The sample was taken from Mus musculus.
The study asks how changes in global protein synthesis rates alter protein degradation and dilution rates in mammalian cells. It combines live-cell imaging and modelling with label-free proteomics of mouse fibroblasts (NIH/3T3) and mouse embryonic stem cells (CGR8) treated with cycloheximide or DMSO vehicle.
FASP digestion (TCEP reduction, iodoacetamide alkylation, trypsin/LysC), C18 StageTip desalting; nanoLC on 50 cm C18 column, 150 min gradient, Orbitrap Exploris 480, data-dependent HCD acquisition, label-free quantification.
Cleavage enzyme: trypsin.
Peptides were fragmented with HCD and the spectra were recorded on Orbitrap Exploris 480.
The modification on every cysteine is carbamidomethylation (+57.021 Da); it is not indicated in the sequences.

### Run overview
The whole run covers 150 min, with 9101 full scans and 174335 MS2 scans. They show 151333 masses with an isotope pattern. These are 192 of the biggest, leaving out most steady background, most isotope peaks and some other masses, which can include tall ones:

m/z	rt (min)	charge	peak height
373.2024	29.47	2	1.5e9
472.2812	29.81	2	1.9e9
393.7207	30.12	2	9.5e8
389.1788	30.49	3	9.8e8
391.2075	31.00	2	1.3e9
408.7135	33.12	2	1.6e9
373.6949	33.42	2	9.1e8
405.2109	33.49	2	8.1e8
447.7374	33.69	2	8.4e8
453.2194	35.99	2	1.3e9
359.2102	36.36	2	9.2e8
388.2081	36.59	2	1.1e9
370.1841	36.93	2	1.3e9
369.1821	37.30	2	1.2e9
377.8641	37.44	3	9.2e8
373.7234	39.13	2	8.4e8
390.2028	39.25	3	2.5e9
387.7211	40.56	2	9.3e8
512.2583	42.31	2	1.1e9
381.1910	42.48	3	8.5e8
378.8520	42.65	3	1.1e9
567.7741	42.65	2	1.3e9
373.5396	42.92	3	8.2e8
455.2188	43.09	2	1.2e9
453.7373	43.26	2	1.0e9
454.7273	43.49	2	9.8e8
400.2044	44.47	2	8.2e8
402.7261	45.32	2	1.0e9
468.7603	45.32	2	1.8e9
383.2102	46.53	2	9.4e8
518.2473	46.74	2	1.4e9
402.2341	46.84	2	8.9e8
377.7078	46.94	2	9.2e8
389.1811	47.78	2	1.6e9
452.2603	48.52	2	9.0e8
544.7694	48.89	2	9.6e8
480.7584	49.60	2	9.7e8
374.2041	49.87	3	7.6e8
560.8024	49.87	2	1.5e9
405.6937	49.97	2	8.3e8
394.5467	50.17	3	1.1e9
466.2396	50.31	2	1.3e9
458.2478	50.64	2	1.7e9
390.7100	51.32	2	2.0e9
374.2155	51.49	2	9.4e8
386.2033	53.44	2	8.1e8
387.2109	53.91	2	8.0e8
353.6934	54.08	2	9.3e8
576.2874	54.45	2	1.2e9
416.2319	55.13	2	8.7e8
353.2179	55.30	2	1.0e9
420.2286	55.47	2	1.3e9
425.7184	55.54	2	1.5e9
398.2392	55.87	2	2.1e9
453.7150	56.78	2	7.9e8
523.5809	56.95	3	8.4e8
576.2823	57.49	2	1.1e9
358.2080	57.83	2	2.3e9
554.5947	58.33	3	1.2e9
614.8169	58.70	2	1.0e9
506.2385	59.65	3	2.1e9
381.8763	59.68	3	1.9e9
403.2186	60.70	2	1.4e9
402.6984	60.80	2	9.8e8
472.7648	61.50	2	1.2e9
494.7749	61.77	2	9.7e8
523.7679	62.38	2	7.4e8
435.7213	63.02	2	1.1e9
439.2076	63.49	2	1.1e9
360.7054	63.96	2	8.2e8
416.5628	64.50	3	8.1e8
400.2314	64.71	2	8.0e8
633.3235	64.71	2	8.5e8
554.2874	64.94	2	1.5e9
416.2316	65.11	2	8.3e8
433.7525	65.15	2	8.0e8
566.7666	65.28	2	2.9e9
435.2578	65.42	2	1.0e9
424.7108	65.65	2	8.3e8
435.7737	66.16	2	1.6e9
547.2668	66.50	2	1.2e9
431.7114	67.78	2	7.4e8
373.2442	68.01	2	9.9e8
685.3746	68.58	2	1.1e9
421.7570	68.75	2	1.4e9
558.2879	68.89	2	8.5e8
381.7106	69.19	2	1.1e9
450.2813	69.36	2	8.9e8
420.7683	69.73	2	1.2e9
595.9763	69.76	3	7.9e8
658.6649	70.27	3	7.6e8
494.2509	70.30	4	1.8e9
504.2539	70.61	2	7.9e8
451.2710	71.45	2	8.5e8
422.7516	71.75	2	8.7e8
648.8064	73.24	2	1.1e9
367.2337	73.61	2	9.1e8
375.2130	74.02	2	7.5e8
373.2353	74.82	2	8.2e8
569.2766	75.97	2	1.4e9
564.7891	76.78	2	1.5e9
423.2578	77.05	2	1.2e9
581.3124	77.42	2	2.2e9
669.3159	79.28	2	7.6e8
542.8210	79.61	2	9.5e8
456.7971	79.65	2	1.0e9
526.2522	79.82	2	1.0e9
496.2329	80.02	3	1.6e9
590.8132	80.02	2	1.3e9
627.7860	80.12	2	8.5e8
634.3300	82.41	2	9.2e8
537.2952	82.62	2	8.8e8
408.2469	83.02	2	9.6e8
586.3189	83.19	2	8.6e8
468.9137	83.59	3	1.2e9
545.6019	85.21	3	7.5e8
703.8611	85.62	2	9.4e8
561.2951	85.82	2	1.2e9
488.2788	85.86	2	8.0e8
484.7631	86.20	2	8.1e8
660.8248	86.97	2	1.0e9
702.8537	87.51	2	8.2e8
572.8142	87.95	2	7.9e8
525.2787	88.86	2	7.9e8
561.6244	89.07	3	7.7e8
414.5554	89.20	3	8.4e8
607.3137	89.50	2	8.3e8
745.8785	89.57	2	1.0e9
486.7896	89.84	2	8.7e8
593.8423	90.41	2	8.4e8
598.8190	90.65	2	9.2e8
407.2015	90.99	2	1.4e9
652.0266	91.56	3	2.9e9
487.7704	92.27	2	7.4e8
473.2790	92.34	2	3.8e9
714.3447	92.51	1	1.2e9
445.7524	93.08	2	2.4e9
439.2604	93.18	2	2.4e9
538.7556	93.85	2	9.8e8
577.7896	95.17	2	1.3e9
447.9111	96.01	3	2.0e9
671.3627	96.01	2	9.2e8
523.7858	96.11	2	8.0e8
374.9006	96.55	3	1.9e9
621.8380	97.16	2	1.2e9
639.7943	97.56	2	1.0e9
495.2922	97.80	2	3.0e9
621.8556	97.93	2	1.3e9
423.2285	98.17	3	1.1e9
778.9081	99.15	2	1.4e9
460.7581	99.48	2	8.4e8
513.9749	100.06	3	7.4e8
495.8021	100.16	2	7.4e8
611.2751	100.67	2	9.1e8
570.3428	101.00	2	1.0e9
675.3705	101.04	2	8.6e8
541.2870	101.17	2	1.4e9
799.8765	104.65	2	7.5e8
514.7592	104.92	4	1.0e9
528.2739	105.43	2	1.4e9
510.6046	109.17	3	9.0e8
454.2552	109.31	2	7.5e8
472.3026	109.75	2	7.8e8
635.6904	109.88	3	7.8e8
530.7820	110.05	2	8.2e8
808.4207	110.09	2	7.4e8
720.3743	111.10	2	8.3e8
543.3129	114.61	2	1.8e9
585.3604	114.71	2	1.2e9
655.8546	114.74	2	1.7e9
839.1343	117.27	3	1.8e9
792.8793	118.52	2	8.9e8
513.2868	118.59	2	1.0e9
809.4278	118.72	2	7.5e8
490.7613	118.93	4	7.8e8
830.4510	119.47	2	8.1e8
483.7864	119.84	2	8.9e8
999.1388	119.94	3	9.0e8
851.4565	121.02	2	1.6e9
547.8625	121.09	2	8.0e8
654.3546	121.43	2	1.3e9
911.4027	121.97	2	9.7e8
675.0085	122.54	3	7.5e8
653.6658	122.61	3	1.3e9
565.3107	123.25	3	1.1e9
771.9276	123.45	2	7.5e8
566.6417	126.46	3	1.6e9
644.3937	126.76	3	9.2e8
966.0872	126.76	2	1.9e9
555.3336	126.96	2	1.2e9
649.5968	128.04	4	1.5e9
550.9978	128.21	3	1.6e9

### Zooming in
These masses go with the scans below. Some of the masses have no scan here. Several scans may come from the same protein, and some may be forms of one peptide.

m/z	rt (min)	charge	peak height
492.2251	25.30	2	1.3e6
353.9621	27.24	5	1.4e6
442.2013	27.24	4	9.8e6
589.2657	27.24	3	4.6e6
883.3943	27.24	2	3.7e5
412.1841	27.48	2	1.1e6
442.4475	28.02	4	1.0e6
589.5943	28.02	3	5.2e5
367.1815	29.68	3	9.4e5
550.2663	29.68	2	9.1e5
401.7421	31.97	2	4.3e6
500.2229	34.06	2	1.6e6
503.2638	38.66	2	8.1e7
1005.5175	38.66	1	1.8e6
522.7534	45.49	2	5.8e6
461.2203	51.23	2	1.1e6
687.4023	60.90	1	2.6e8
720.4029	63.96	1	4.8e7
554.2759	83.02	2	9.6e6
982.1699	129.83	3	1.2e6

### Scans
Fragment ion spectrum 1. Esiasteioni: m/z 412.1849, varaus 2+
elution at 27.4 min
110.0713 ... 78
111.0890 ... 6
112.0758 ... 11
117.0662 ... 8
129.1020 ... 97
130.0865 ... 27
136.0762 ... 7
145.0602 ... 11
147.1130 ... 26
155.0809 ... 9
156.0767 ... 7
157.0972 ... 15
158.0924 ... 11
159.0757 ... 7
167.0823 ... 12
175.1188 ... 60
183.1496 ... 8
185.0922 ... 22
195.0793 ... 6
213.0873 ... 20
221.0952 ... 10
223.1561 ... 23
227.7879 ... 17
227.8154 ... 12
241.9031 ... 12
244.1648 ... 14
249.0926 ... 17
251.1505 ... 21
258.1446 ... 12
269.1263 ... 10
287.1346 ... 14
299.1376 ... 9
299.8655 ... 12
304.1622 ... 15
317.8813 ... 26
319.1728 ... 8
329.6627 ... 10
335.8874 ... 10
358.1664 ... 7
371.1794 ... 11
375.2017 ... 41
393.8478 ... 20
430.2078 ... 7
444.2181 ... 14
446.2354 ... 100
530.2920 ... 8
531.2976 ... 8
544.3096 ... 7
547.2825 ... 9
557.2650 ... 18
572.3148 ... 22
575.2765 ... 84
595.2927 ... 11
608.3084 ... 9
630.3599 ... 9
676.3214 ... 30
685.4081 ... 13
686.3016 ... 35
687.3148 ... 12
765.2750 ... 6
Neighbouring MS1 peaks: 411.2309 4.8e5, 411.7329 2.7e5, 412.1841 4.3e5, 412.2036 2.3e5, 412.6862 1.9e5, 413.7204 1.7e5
Match: M(+15.99)TEAAER 0.99
Peak identities: {"158.0924": "y1-NH3", "175.1188": "y1", "185.0922": "b2-CH4SO", "221.0952": "a2", "249.0926": "b2", "287.1346": "y2-NH3", "304.1622": "y2", "329.6627": "y6-H2O 2+", "358.1664": "y3-NH3", "375.2017": "y3", "446.2354": "y4", "557.2650": "y5-H2O", "575.2765": "y5", "676.3214": "y6"}

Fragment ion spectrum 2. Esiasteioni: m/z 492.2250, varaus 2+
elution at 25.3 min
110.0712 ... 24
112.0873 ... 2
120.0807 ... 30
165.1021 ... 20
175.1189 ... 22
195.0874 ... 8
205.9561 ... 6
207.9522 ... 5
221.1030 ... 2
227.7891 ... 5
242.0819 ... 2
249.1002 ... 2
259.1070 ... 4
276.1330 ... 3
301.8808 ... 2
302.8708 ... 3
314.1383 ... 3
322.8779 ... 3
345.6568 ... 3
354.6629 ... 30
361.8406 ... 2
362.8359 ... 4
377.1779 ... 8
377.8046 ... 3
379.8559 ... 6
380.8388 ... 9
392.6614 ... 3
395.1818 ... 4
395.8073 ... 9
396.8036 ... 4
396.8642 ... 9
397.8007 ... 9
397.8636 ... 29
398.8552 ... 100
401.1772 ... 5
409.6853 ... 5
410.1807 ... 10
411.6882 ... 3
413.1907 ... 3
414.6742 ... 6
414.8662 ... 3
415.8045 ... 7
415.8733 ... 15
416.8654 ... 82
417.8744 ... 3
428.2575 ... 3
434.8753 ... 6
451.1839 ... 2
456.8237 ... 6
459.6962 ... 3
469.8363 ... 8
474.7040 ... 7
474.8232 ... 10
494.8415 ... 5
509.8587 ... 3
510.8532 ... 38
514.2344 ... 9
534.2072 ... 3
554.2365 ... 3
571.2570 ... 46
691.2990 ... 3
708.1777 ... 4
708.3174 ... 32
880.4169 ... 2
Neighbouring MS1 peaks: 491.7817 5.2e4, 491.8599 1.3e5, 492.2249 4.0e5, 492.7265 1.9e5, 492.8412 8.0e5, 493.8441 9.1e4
Match: FQHGHSDR 0.99
Peak identities: {"110.0712": "imm H", "112.0873": "imm R-NH3", "120.0807": "imm F", "175.1189": "y1", "259.1070": "b2-NH3", "276.1330": "b2", "345.6568": "y6-H2O 2+", "354.6629": "y6 2+", "377.1779": "y3", "395.1818": "b3-H2O", "409.6853": "y7-H2O 2+", "410.1807": "y7-NH3 2+", "413.1907": "b3", "514.2344": "y4", "554.2365": "y5-NH3", "571.2570": "y5", "691.2990": "y6-NH3", "708.3174": "y6"}

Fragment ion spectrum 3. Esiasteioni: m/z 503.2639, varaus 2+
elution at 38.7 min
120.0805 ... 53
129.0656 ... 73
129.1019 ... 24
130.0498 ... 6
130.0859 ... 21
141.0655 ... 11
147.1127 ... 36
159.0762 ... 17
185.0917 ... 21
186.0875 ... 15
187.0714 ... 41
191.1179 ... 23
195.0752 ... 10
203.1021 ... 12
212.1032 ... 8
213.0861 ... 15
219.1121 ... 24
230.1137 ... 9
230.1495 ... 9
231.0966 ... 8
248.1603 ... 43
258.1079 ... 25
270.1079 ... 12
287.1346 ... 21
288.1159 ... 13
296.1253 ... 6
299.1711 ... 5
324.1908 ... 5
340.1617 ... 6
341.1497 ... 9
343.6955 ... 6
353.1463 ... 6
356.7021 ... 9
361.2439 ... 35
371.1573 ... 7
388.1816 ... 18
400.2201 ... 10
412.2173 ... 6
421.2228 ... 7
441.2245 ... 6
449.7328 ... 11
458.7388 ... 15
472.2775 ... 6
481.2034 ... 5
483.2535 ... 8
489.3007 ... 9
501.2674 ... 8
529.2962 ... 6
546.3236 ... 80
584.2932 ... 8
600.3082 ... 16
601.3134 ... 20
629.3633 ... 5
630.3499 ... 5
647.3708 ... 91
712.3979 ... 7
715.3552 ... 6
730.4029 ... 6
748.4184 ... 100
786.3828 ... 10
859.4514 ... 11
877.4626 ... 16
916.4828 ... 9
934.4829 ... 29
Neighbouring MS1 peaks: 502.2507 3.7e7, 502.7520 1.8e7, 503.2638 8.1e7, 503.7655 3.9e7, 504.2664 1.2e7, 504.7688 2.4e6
Match: AGETTGQLTK 0.99
Peak identities: {"129.0656": "b2", "129.1019": "y1-H2O", "130.0859": "y1-NH3", "141.0655": "internal-TG-H2O", "147.1127": "y1", "159.0762": "internal-TG", "185.0917": "internal-TT-H2O", "186.0875": "internal-GQ", "187.0714": "internal-GE", "203.1021": "internal-TT", "213.0861": "internal-ET-H2O", "230.1137": "a3", "230.1495": "y2-H2O", "231.0966": "internal-ET", "248.1603": "y2", "258.1079": "b3", "270.1079": "internal-GET-H2O", "287.1346": "internal-TGQ", "288.1159": "internal-GET", "299.1711": "internal-GQL", "324.1908": "y6 2+", "361.2439": "y3", "388.1816": "internal-TTGQ", "400.2201": "internal-TGQL", "458.7388": "y9-H2O 2+", "472.2775": "y4-NH3", "489.3007": "y4", "529.2962": "y5-NH3", "546.3236": "y5", "629.3633": "y6-H2O", "630.3499": "y6-NH3", "647.3708": "y6", "730.4029": "y7-H2O", "748.4184": "y7", "859.4514": "y8-H2O", "877.4626": "y8", "934.4829": "y9"}

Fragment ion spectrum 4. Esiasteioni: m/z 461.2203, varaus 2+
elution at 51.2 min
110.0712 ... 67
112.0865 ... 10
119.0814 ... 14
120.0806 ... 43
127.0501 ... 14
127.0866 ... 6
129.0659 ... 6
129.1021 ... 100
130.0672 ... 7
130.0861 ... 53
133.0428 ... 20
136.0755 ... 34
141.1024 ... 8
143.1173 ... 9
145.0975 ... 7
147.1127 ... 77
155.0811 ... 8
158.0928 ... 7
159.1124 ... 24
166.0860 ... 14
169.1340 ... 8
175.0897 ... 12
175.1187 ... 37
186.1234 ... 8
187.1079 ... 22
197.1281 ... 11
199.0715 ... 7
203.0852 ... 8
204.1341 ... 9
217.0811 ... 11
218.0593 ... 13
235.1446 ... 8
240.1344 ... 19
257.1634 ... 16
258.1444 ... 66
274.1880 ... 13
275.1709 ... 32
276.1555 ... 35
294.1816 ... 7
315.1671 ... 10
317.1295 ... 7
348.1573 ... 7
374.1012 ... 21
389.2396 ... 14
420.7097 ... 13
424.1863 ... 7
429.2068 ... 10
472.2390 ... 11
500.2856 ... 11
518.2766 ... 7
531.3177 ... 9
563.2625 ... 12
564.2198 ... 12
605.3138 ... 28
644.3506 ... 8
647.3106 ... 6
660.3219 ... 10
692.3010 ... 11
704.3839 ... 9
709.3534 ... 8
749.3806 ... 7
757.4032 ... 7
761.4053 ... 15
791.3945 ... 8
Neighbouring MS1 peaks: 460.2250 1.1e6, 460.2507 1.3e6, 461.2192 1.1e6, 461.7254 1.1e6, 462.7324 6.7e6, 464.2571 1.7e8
Match: CGVSELEK 0.99
Peak identities: {"129.1021": "y1-H2O", "130.0861": "y1-NH3", "133.0428": "a1", "147.1127": "y1", "218.0593": "b2", "258.1444": "y2-H2O", "276.1555": "y2", "317.1295": "b3", "389.2396": "y3", "518.2766": "y4", "605.3138": "y5", "704.3839": "y6", "761.4053": "y7"}

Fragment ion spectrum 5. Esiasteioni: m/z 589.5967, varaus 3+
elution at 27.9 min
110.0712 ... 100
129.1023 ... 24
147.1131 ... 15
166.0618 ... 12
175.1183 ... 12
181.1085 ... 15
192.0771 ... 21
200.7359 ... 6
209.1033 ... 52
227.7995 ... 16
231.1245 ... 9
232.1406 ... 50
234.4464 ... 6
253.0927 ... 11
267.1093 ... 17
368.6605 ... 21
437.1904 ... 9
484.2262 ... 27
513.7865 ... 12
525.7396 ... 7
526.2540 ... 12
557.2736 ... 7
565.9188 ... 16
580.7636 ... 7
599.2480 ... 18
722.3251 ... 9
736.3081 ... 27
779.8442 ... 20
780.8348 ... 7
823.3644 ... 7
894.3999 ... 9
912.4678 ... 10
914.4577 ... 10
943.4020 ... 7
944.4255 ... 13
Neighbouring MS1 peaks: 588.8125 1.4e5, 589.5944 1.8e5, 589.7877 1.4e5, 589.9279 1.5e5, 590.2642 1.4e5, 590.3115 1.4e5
Match: AHDNQSGLAHHN(+0.98)HDGR 0.99
Peak identities: {"110.0712": "imm H", "175.1183": "y1", "181.1085": "a2", "209.1033": "b2", "232.1406": "y2", "253.0927": "internal-HD", "368.6605": "y6 2+", "437.1904": "y7 2+", "484.2262": "y4", "565.9188": "y15 3+", "599.2480": "y5", "722.3251": "y13 2+", "736.3081": "y6", "779.8442": "y14 2+", "823.3644": "b8", "894.3999": "b9", "944.4255": "y8"}

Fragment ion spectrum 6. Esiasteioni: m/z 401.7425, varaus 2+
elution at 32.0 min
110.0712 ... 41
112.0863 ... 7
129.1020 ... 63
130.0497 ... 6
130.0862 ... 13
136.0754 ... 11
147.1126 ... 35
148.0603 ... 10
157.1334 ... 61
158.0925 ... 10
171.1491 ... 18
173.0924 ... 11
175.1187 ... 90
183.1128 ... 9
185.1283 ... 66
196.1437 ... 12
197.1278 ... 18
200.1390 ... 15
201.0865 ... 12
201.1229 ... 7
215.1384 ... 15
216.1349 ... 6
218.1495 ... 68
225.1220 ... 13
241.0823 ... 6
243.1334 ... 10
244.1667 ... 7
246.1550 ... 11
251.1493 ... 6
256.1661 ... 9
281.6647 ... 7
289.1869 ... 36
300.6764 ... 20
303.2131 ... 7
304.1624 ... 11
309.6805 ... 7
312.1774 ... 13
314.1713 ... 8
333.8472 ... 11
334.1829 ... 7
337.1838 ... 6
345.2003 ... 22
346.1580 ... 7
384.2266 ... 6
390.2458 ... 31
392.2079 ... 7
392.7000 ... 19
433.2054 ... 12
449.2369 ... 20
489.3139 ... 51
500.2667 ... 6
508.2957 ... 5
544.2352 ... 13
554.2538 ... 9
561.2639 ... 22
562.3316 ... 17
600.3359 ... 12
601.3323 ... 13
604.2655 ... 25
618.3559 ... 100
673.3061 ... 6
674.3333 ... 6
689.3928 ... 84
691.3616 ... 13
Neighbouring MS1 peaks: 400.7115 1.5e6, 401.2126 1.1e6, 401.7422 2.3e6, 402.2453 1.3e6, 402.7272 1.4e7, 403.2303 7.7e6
Match: LAEVSRK 0.99
Peak identities: {"112.0863": "imm R-NH3", "129.1020": "y1-H2O", "130.0862": "y1-NH3", "147.1126": "y1", "157.1334": "a2", "173.0924": "internal-AE-CO", "185.1283": "b2", "201.0865": "internal-AE", "300.6764": "y5-H2O 2+", "303.2131": "y2", "309.6805": "y5 2+", "314.1713": "b3", "345.2003": "y6 2+", "390.2458": "y3", "489.3139": "y4", "500.2667": "b5", "601.3323": "y5-NH3", "618.3559": "y5", "689.3928": "y6"}

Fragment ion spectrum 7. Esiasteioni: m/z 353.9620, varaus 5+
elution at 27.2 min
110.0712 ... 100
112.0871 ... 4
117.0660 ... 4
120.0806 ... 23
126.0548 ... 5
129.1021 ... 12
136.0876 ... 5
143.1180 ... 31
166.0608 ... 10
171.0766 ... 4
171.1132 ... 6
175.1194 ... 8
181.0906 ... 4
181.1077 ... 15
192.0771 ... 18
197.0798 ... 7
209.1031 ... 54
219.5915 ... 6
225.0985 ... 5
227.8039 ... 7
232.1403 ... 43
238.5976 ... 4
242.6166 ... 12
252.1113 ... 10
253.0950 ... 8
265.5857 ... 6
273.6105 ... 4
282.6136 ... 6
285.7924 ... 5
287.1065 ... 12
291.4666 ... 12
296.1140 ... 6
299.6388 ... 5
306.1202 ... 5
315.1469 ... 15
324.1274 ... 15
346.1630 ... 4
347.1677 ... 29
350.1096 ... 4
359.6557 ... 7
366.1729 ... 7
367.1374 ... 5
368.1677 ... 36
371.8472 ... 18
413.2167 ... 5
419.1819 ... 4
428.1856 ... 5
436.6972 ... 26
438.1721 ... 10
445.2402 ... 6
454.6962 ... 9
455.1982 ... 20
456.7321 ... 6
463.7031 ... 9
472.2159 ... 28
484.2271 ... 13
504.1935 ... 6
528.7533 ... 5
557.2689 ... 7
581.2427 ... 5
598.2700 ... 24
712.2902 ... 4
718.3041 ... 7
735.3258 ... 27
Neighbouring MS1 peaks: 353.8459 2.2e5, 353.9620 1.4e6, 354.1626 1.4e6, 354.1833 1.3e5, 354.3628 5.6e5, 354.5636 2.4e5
Against scan 5, this peptide measures about 0.99 Da lighter. The peaks in common include that scan's b2, y1, y2 and y4. Moved by the same mass, divided by the ion's charge: that scan's y6 to 735.3258, y6 2+ to 368.1677, y7 2+ to 436.6972.
Match: AHDNQSGLAHHNHDGR 0.99
Peak identities: {"110.0712": "imm H", "112.0871": "imm R-NH3", "143.1180": "internal-GL-CO", "171.1132": "internal-GL", "175.1194": "y1", "181.1077": "a2", "209.1031": "b2", "219.5915": "b4 2+", "225.0985": "internal-HD-CO", "232.1403": "y2", "242.6166": "y4 2+", "252.1113": "internal-HN", "253.0950": "internal-HD", "291.4666": "y7 3+", "299.6388": "y5 2+", "306.1202": "b3-H2O", "315.1469": "y8 3+", "324.1274": "b3", "346.1630": "internal-AHH", "347.1677": "y3", "359.6557": "y6-NH3 2+", "367.1374": "internal-HDN", "368.1677": "y6 2+", "371.8472": "y10 3+", "436.6972": "y7 2+", "438.1721": "b4", "463.7031": "y8-NH3 2+", "472.2159": "y8 2+", "484.2271": "y4", "504.1935": "internal-HNHD", "528.7533": "y9 2+", "557.2689": "y10 2+", "581.2427": "y5-NH3", "598.2700": "y5", "718.3041": "y6-NH3", "735.3258": "y6"}

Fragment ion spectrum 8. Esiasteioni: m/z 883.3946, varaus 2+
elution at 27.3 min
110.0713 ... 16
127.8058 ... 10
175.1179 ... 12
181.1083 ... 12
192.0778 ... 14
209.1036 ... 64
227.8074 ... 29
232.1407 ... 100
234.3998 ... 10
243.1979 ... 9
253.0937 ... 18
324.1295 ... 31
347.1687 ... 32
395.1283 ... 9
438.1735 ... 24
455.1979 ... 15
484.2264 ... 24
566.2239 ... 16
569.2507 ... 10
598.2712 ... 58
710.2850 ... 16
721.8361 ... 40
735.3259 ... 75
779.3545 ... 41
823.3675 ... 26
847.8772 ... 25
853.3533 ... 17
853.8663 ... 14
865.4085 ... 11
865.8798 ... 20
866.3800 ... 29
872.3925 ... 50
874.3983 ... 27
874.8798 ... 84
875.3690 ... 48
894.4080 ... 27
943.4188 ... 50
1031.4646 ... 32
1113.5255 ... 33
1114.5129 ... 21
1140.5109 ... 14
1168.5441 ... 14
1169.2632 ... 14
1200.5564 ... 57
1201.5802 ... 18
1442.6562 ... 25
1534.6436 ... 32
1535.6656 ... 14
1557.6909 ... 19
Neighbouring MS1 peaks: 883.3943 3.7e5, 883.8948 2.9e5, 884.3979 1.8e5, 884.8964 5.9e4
The same neutral mass as scan 7, in a different charge state and at about the same time. Recurring here: that scan's b3, b4, y1, y2, y3, y4, y5 and y6.
Match: AHDNQSGLAHHNHDGR 0.99
Peak identities: {"110.0713": "imm H", "175.1179": "y1", "181.1083": "a2", "209.1036": "b2", "232.1407": "y2", "253.0937": "internal-HD", "324.1295": "b3", "347.1687": "y3", "438.1735": "b4", "484.2264": "y4", "566.2239": "b5", "598.2712": "y5", "710.2850": "b7", "721.8361": "y13 2+", "735.3259": "y6", "779.3545": "y14 2+", "823.3675": "b8", "847.8772": "y15 2+", "872.3925": "y7", "874.3983": "prec-H2O 2+", "874.8798": "prec-NH3 2+", "894.4080": "b9", "943.4188": "y8", "1031.4646": "b10", "1113.5255": "y10", "1200.5564": "y11", "1442.6562": "y13", "1534.6436": "b14", "1557.6909": "y14"}

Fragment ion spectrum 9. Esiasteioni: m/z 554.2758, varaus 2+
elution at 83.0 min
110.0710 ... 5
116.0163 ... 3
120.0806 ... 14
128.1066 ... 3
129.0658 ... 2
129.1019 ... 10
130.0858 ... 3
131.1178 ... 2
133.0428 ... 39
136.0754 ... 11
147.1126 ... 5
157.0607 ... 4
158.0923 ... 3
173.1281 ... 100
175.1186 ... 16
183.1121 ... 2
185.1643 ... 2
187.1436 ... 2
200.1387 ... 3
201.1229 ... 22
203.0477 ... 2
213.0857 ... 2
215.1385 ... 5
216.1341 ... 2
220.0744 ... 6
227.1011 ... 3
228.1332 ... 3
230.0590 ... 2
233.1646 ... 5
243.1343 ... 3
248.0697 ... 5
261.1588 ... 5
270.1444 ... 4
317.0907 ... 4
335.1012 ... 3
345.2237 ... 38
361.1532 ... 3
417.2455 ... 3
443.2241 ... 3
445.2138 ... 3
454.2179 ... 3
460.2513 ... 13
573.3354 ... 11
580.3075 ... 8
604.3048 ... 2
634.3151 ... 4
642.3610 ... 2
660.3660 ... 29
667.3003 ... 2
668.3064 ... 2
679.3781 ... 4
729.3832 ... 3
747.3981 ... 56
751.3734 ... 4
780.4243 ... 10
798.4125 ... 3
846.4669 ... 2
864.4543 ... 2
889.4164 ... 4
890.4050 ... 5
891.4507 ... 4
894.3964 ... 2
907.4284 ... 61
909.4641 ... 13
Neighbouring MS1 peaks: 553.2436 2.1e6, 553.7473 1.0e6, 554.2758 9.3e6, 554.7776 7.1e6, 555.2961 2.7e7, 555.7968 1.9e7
Match: SLCSSLDGLR 0.99
Peak identities: {"133.0428": "imm C(cam)", "158.0923": "y1-NH3", "173.1281": "a2", "175.1186": "y1", "183.1121": "b2-H2O", "201.1229": "b2", "220.0744": "internal-CS-CO", "230.0590": "internal-CS-H2O", "248.0697": "internal-CS", "317.0907": "internal-CSS-H2O", "335.1012": "internal-CSS", "345.2237": "y3", "361.1532": "b3", "443.2241": "y4-NH3", "445.2138": "y8-H2O 2+", "454.2179": "y8 2+", "460.2513": "y4", "573.3354": "y5", "642.3610": "y6-H2O", "660.3660": "y6", "729.3832": "y7-H2O", "747.3981": "y7", "889.4164": "y8-H2O", "890.4050": "y8-NH3", "907.4284": "y8"}

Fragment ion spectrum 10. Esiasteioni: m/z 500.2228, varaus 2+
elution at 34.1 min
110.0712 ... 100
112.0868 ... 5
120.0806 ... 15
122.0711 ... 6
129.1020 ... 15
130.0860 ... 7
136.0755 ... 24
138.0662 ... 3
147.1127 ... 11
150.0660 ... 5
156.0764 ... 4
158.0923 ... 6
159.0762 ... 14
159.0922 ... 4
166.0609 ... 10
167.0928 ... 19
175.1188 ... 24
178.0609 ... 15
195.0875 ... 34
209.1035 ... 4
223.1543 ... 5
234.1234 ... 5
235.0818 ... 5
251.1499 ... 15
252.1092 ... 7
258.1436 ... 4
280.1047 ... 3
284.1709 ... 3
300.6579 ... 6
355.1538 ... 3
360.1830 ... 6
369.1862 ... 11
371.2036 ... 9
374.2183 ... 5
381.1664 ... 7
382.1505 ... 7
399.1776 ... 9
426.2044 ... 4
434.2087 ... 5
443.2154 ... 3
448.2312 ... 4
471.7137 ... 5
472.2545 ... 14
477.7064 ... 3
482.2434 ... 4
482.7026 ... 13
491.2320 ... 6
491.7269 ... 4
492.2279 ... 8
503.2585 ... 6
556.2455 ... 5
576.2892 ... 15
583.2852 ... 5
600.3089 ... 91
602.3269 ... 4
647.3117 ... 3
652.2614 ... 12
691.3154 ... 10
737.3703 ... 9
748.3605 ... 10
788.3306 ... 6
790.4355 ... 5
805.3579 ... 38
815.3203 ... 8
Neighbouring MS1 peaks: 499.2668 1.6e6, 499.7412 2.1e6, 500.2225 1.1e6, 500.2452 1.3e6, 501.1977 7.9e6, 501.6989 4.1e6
Match: GHNDQSWR 0.99
Peak identities: {"110.0712": "imm H", "112.0868": "imm R-NH3", "158.0923": "y1-NH3", "159.0922": "imm W", "167.0928": "a2", "175.1188": "y1", "195.0875": "b2", "448.2312": "y3", "471.7137": "y7 2+", "576.2892": "y4", "691.3154": "y5", "788.3306": "y6-NH3", "805.3579": "y6"}
Probably mixed in: FNHPEQAR (2+, m/z 499.74): b3 399.1776, y4 503.2585, y5 600.3089, y6 737.3703

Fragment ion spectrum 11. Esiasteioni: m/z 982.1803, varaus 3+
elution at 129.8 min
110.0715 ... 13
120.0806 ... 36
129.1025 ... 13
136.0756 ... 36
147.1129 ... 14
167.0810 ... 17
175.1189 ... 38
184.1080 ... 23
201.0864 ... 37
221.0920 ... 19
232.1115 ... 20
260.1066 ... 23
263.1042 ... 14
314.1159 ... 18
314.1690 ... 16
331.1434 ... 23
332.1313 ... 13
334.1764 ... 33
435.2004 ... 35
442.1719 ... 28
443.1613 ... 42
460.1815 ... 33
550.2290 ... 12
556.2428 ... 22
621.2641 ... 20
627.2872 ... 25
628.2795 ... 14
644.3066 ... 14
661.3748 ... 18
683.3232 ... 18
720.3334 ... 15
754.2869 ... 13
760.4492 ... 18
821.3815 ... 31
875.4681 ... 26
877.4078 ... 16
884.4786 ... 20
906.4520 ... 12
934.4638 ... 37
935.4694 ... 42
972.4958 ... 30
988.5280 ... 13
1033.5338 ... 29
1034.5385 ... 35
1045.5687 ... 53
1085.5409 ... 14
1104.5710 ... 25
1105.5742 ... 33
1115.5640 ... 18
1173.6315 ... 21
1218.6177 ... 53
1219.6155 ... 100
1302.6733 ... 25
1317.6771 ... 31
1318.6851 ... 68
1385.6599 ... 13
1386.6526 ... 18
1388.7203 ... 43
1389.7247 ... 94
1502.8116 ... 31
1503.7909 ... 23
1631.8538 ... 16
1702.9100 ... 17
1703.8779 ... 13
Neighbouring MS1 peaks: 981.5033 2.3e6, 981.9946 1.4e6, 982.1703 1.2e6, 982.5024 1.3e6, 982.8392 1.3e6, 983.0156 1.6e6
Match: no reliable match
Part of the spectrum fits: QMAEIAVNAVLTVADMER (2+, m/z 980.99): y1 175.1189, b2 260.1066, b3 331.1434, y3 435.2004, y4 550.2290, y5 621.2641, b6 644.3066, y6 720.3334, y7 821.3815, y8 934.4638, y9 1033.5338, y10 1104.5710, y11 1218.6177, y12 1317.6771, y13 1388.7203

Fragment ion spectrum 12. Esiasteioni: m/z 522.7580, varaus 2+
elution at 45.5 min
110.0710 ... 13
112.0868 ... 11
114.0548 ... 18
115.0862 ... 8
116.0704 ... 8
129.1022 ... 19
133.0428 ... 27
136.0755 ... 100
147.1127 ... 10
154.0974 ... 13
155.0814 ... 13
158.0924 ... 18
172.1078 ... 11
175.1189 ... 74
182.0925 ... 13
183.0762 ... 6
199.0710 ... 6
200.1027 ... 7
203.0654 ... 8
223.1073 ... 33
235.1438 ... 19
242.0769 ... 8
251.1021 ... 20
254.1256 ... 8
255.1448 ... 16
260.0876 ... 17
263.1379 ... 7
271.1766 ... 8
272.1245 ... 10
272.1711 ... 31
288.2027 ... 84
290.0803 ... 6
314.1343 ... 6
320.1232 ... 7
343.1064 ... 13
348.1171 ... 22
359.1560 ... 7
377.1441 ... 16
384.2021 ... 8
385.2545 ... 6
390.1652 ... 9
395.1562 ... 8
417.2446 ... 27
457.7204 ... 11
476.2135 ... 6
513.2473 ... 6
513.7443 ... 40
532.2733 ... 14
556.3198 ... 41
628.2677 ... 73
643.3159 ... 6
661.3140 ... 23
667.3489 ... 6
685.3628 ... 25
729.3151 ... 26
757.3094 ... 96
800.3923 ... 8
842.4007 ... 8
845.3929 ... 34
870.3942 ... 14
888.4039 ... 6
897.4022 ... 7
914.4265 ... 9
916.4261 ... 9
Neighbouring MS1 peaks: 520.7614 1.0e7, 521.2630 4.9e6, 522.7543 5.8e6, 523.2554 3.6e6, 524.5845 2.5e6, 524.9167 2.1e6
Match: (+42.01)-ANREDEIR 0.99
Peak identities: {"112.0868": "imm R-NH3", "114.0548": "b1", "158.0924": "y1-NH3", "175.1189": "y1", "200.1027": "a2", "271.1766": "y2-NH3", "288.2027": "y2", "384.2021": "b3", "417.2446": "y3", "457.7204": "y7-NH3 2+", "532.2733": "y4", "628.2677": "b5", "661.3140": "y5", "729.3151": "a6", "757.3094": "b6", "800.3923": "y6-NH3", "842.4007": "a7", "870.3942": "b7", "914.4265": "y7-NH3"}

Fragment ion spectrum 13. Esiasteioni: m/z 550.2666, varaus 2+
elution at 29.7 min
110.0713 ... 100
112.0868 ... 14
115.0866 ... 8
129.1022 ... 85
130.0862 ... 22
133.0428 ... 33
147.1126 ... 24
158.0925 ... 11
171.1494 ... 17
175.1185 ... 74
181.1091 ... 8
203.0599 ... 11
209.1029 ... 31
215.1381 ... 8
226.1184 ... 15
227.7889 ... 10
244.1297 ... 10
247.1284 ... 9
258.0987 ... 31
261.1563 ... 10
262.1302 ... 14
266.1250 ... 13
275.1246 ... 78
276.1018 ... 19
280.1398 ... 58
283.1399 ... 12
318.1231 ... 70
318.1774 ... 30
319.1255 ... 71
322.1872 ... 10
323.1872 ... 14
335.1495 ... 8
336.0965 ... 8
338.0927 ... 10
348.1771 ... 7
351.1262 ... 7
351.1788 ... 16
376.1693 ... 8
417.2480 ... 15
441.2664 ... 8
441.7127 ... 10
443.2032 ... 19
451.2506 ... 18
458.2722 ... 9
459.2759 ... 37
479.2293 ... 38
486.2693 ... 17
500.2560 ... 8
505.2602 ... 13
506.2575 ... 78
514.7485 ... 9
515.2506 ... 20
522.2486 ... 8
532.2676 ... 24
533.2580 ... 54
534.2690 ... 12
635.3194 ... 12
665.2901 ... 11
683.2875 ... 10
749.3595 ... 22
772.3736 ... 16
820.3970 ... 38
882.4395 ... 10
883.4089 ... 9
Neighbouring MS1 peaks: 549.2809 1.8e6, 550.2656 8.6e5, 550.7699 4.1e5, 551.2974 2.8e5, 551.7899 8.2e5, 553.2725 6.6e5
Match: AAHACATVGNK 0.99
Peak identities: {"110.0713": "imm H", "115.0866": "a2", "129.1022": "y1-H2O", "130.0862": "y1-NH3", "133.0428": "imm C(cam)", "147.1126": "y1", "244.1297": "y2-NH3", "261.1563": "y2", "262.1302": "b3-H2O", "280.1398": "b3", "318.1774": "y3", "351.1788": "b4", "417.2480": "y4", "479.2293": "y9 2+", "514.7485": "y10 2+", "665.2901": "b7-H2O", "683.2875": "b7", "749.3595": "y7", "820.3970": "y8"}

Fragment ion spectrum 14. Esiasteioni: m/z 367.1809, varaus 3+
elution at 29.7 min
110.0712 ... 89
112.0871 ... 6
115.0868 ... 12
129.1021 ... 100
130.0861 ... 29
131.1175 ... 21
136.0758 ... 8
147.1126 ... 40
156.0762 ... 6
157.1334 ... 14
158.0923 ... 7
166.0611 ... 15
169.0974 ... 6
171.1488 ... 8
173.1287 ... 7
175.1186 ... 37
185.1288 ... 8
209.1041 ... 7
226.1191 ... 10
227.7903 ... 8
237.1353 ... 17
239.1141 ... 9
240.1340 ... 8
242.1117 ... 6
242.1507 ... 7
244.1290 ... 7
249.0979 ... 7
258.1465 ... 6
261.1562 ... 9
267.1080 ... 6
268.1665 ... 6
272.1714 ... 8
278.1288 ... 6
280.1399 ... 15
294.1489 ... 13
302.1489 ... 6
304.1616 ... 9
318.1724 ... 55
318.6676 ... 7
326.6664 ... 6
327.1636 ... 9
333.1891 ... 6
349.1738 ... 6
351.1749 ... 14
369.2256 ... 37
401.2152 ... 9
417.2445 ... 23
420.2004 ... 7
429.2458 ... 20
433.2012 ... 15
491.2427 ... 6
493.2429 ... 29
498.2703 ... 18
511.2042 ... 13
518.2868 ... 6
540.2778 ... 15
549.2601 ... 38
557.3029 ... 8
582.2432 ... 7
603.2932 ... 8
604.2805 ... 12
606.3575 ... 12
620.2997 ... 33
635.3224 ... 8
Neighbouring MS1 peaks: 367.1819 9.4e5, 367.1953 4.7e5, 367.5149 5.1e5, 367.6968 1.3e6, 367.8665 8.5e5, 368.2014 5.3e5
The same neutral mass as scan 13, at another charge and at about the same time. Shared peaks include scan 13's b3, b4, y1, y2, y3 and y4.
Match: AAHACATVGNK 0.99
Peak identities: {"110.0712": "imm H", "115.0868": "a2", "129.1021": "y1-H2O", "130.0861": "y1-NH3", "147.1126": "y1", "240.1340": "internal-TVG-H2O", "244.1290": "y2-NH3", "258.1465": "internal-TVG", "261.1562": "y2", "280.1399": "b3", "318.1724": "y3", "351.1749": "b4", "417.2445": "y4", "420.2004": "b9 2+", "511.2042": "b5", "518.2868": "y5", "582.2432": "b6"}

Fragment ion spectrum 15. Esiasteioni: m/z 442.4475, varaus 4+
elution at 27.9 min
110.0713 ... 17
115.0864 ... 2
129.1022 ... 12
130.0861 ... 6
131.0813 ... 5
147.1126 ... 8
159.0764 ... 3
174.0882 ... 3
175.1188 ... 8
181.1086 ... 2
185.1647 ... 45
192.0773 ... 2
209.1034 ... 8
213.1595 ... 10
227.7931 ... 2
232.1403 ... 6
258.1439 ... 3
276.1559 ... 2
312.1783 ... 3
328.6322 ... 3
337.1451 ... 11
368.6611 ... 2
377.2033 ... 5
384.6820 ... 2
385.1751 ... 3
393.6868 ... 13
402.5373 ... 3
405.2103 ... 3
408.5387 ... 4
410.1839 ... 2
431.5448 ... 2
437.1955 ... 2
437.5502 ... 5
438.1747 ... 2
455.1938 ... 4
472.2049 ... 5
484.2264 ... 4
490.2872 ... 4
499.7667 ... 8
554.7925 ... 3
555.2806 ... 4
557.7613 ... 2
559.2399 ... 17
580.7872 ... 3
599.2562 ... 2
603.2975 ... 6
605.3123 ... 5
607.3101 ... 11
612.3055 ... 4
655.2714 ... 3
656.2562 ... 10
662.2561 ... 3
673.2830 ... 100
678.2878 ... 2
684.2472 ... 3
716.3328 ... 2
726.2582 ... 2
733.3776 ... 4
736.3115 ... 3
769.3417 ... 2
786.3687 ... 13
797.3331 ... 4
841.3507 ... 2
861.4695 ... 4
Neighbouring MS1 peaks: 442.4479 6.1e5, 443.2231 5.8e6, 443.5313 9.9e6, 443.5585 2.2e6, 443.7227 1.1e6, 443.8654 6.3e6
Same neutral mass as scan 5, at another charge and at about the same time. Shared peaks include scan 5's b2, y1, y2, y4, y5, y6, y6 2+ and y7 2+.
Match: AHDNQSGLAHHN(+0.98)HDGR 0.90
Peak identities: {"110.0713": "imm H", "174.0882": "y3 2+", "175.1188": "y1", "181.1086": "a2", "209.1034": "b2", "232.1403": "y2", "368.6611": "y6 2+", "437.1955": "y7 2+", "438.1747": "b4", "484.2264": "y4", "557.7613": "y10 2+", "599.2562": "y5", "736.3115": "y6"}

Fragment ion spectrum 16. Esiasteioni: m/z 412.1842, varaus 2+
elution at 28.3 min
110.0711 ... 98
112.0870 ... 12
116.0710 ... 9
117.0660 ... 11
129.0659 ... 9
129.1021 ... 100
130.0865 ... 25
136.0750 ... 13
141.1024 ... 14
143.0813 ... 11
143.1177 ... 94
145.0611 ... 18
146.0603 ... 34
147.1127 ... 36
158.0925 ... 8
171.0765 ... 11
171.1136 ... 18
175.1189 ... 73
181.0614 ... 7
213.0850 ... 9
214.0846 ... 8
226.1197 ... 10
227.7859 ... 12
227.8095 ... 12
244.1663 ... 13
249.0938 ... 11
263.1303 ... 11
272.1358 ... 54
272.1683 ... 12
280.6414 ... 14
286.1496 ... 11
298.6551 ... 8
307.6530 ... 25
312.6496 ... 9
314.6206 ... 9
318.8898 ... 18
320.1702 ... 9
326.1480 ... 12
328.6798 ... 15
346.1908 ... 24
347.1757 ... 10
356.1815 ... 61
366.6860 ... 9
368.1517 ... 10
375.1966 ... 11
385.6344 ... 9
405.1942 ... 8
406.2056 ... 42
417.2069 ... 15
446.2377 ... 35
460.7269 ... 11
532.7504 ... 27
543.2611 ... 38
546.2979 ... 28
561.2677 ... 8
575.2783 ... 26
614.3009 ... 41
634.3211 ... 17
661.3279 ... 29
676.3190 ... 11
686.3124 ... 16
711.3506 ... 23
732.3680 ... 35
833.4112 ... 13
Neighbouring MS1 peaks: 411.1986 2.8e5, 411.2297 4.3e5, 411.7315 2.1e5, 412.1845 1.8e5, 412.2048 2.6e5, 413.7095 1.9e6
The same precursor as scan 1. Recurring here: that scan's b2, y1, y3, y4, y5 and y6.
Match: M(+15.99)TEAAER 0.90
Peak identities: {"112.0870": "imm R-NH3", "158.0925": "y1-NH3", "175.1189": "y1", "249.0938": "b2", "286.1496": "y2-H2O", "375.1966": "y3", "446.2377": "y4", "575.2783": "y5", "676.3190": "y6"}

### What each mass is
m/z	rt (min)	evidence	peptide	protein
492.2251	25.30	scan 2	FQHGHSDR	a variant or close relative of Ott
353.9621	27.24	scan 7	AHDNQSGLAHHNHDGR	Ott
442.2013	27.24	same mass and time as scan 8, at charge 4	AHDNQSGLAHHNHDGR	Ott
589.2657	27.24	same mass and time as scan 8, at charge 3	AHDNQSGLAHHNHDGR	Ott
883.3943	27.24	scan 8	AHDNQSGLAHHNHDGR	Ott
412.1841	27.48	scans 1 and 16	M(+15.99)TEAAER	Iap
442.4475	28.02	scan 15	AHDNQSGLAHHN(+0.98)HDGR	Ott
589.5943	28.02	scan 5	AHDNQSGLAHHN(+0.98)HDGR	Ott
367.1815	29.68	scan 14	AAHACATVGNK	Klhdc2
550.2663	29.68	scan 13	AAHACATVGNK	Klhdc2
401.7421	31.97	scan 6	LAEVSRK	Iap
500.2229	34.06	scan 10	GHNDQSWR	Ott
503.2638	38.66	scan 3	AGETTGQLTK	Iap
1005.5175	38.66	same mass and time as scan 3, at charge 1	AGETTGQLTK	Iap
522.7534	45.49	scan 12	(+42.01)-ANREDEIR	a variant or close relative of Ott
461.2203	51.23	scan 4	CGVSELEK	Pi4ka
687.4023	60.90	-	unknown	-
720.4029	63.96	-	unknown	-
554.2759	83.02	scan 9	SLCSSLDGLR	a variant or close relative of Iap
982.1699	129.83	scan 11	unknown	-

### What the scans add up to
- Scans 1, 3, 6, 9 and 16: 4 peptides of IgE-binding protein (Iap, P03975) or of its close relatives.
- Scans 2, 5, 7, 8, 10, 12 and 15: 4 peptides of Ott protein (Ott, Q62012) or of its close relatives.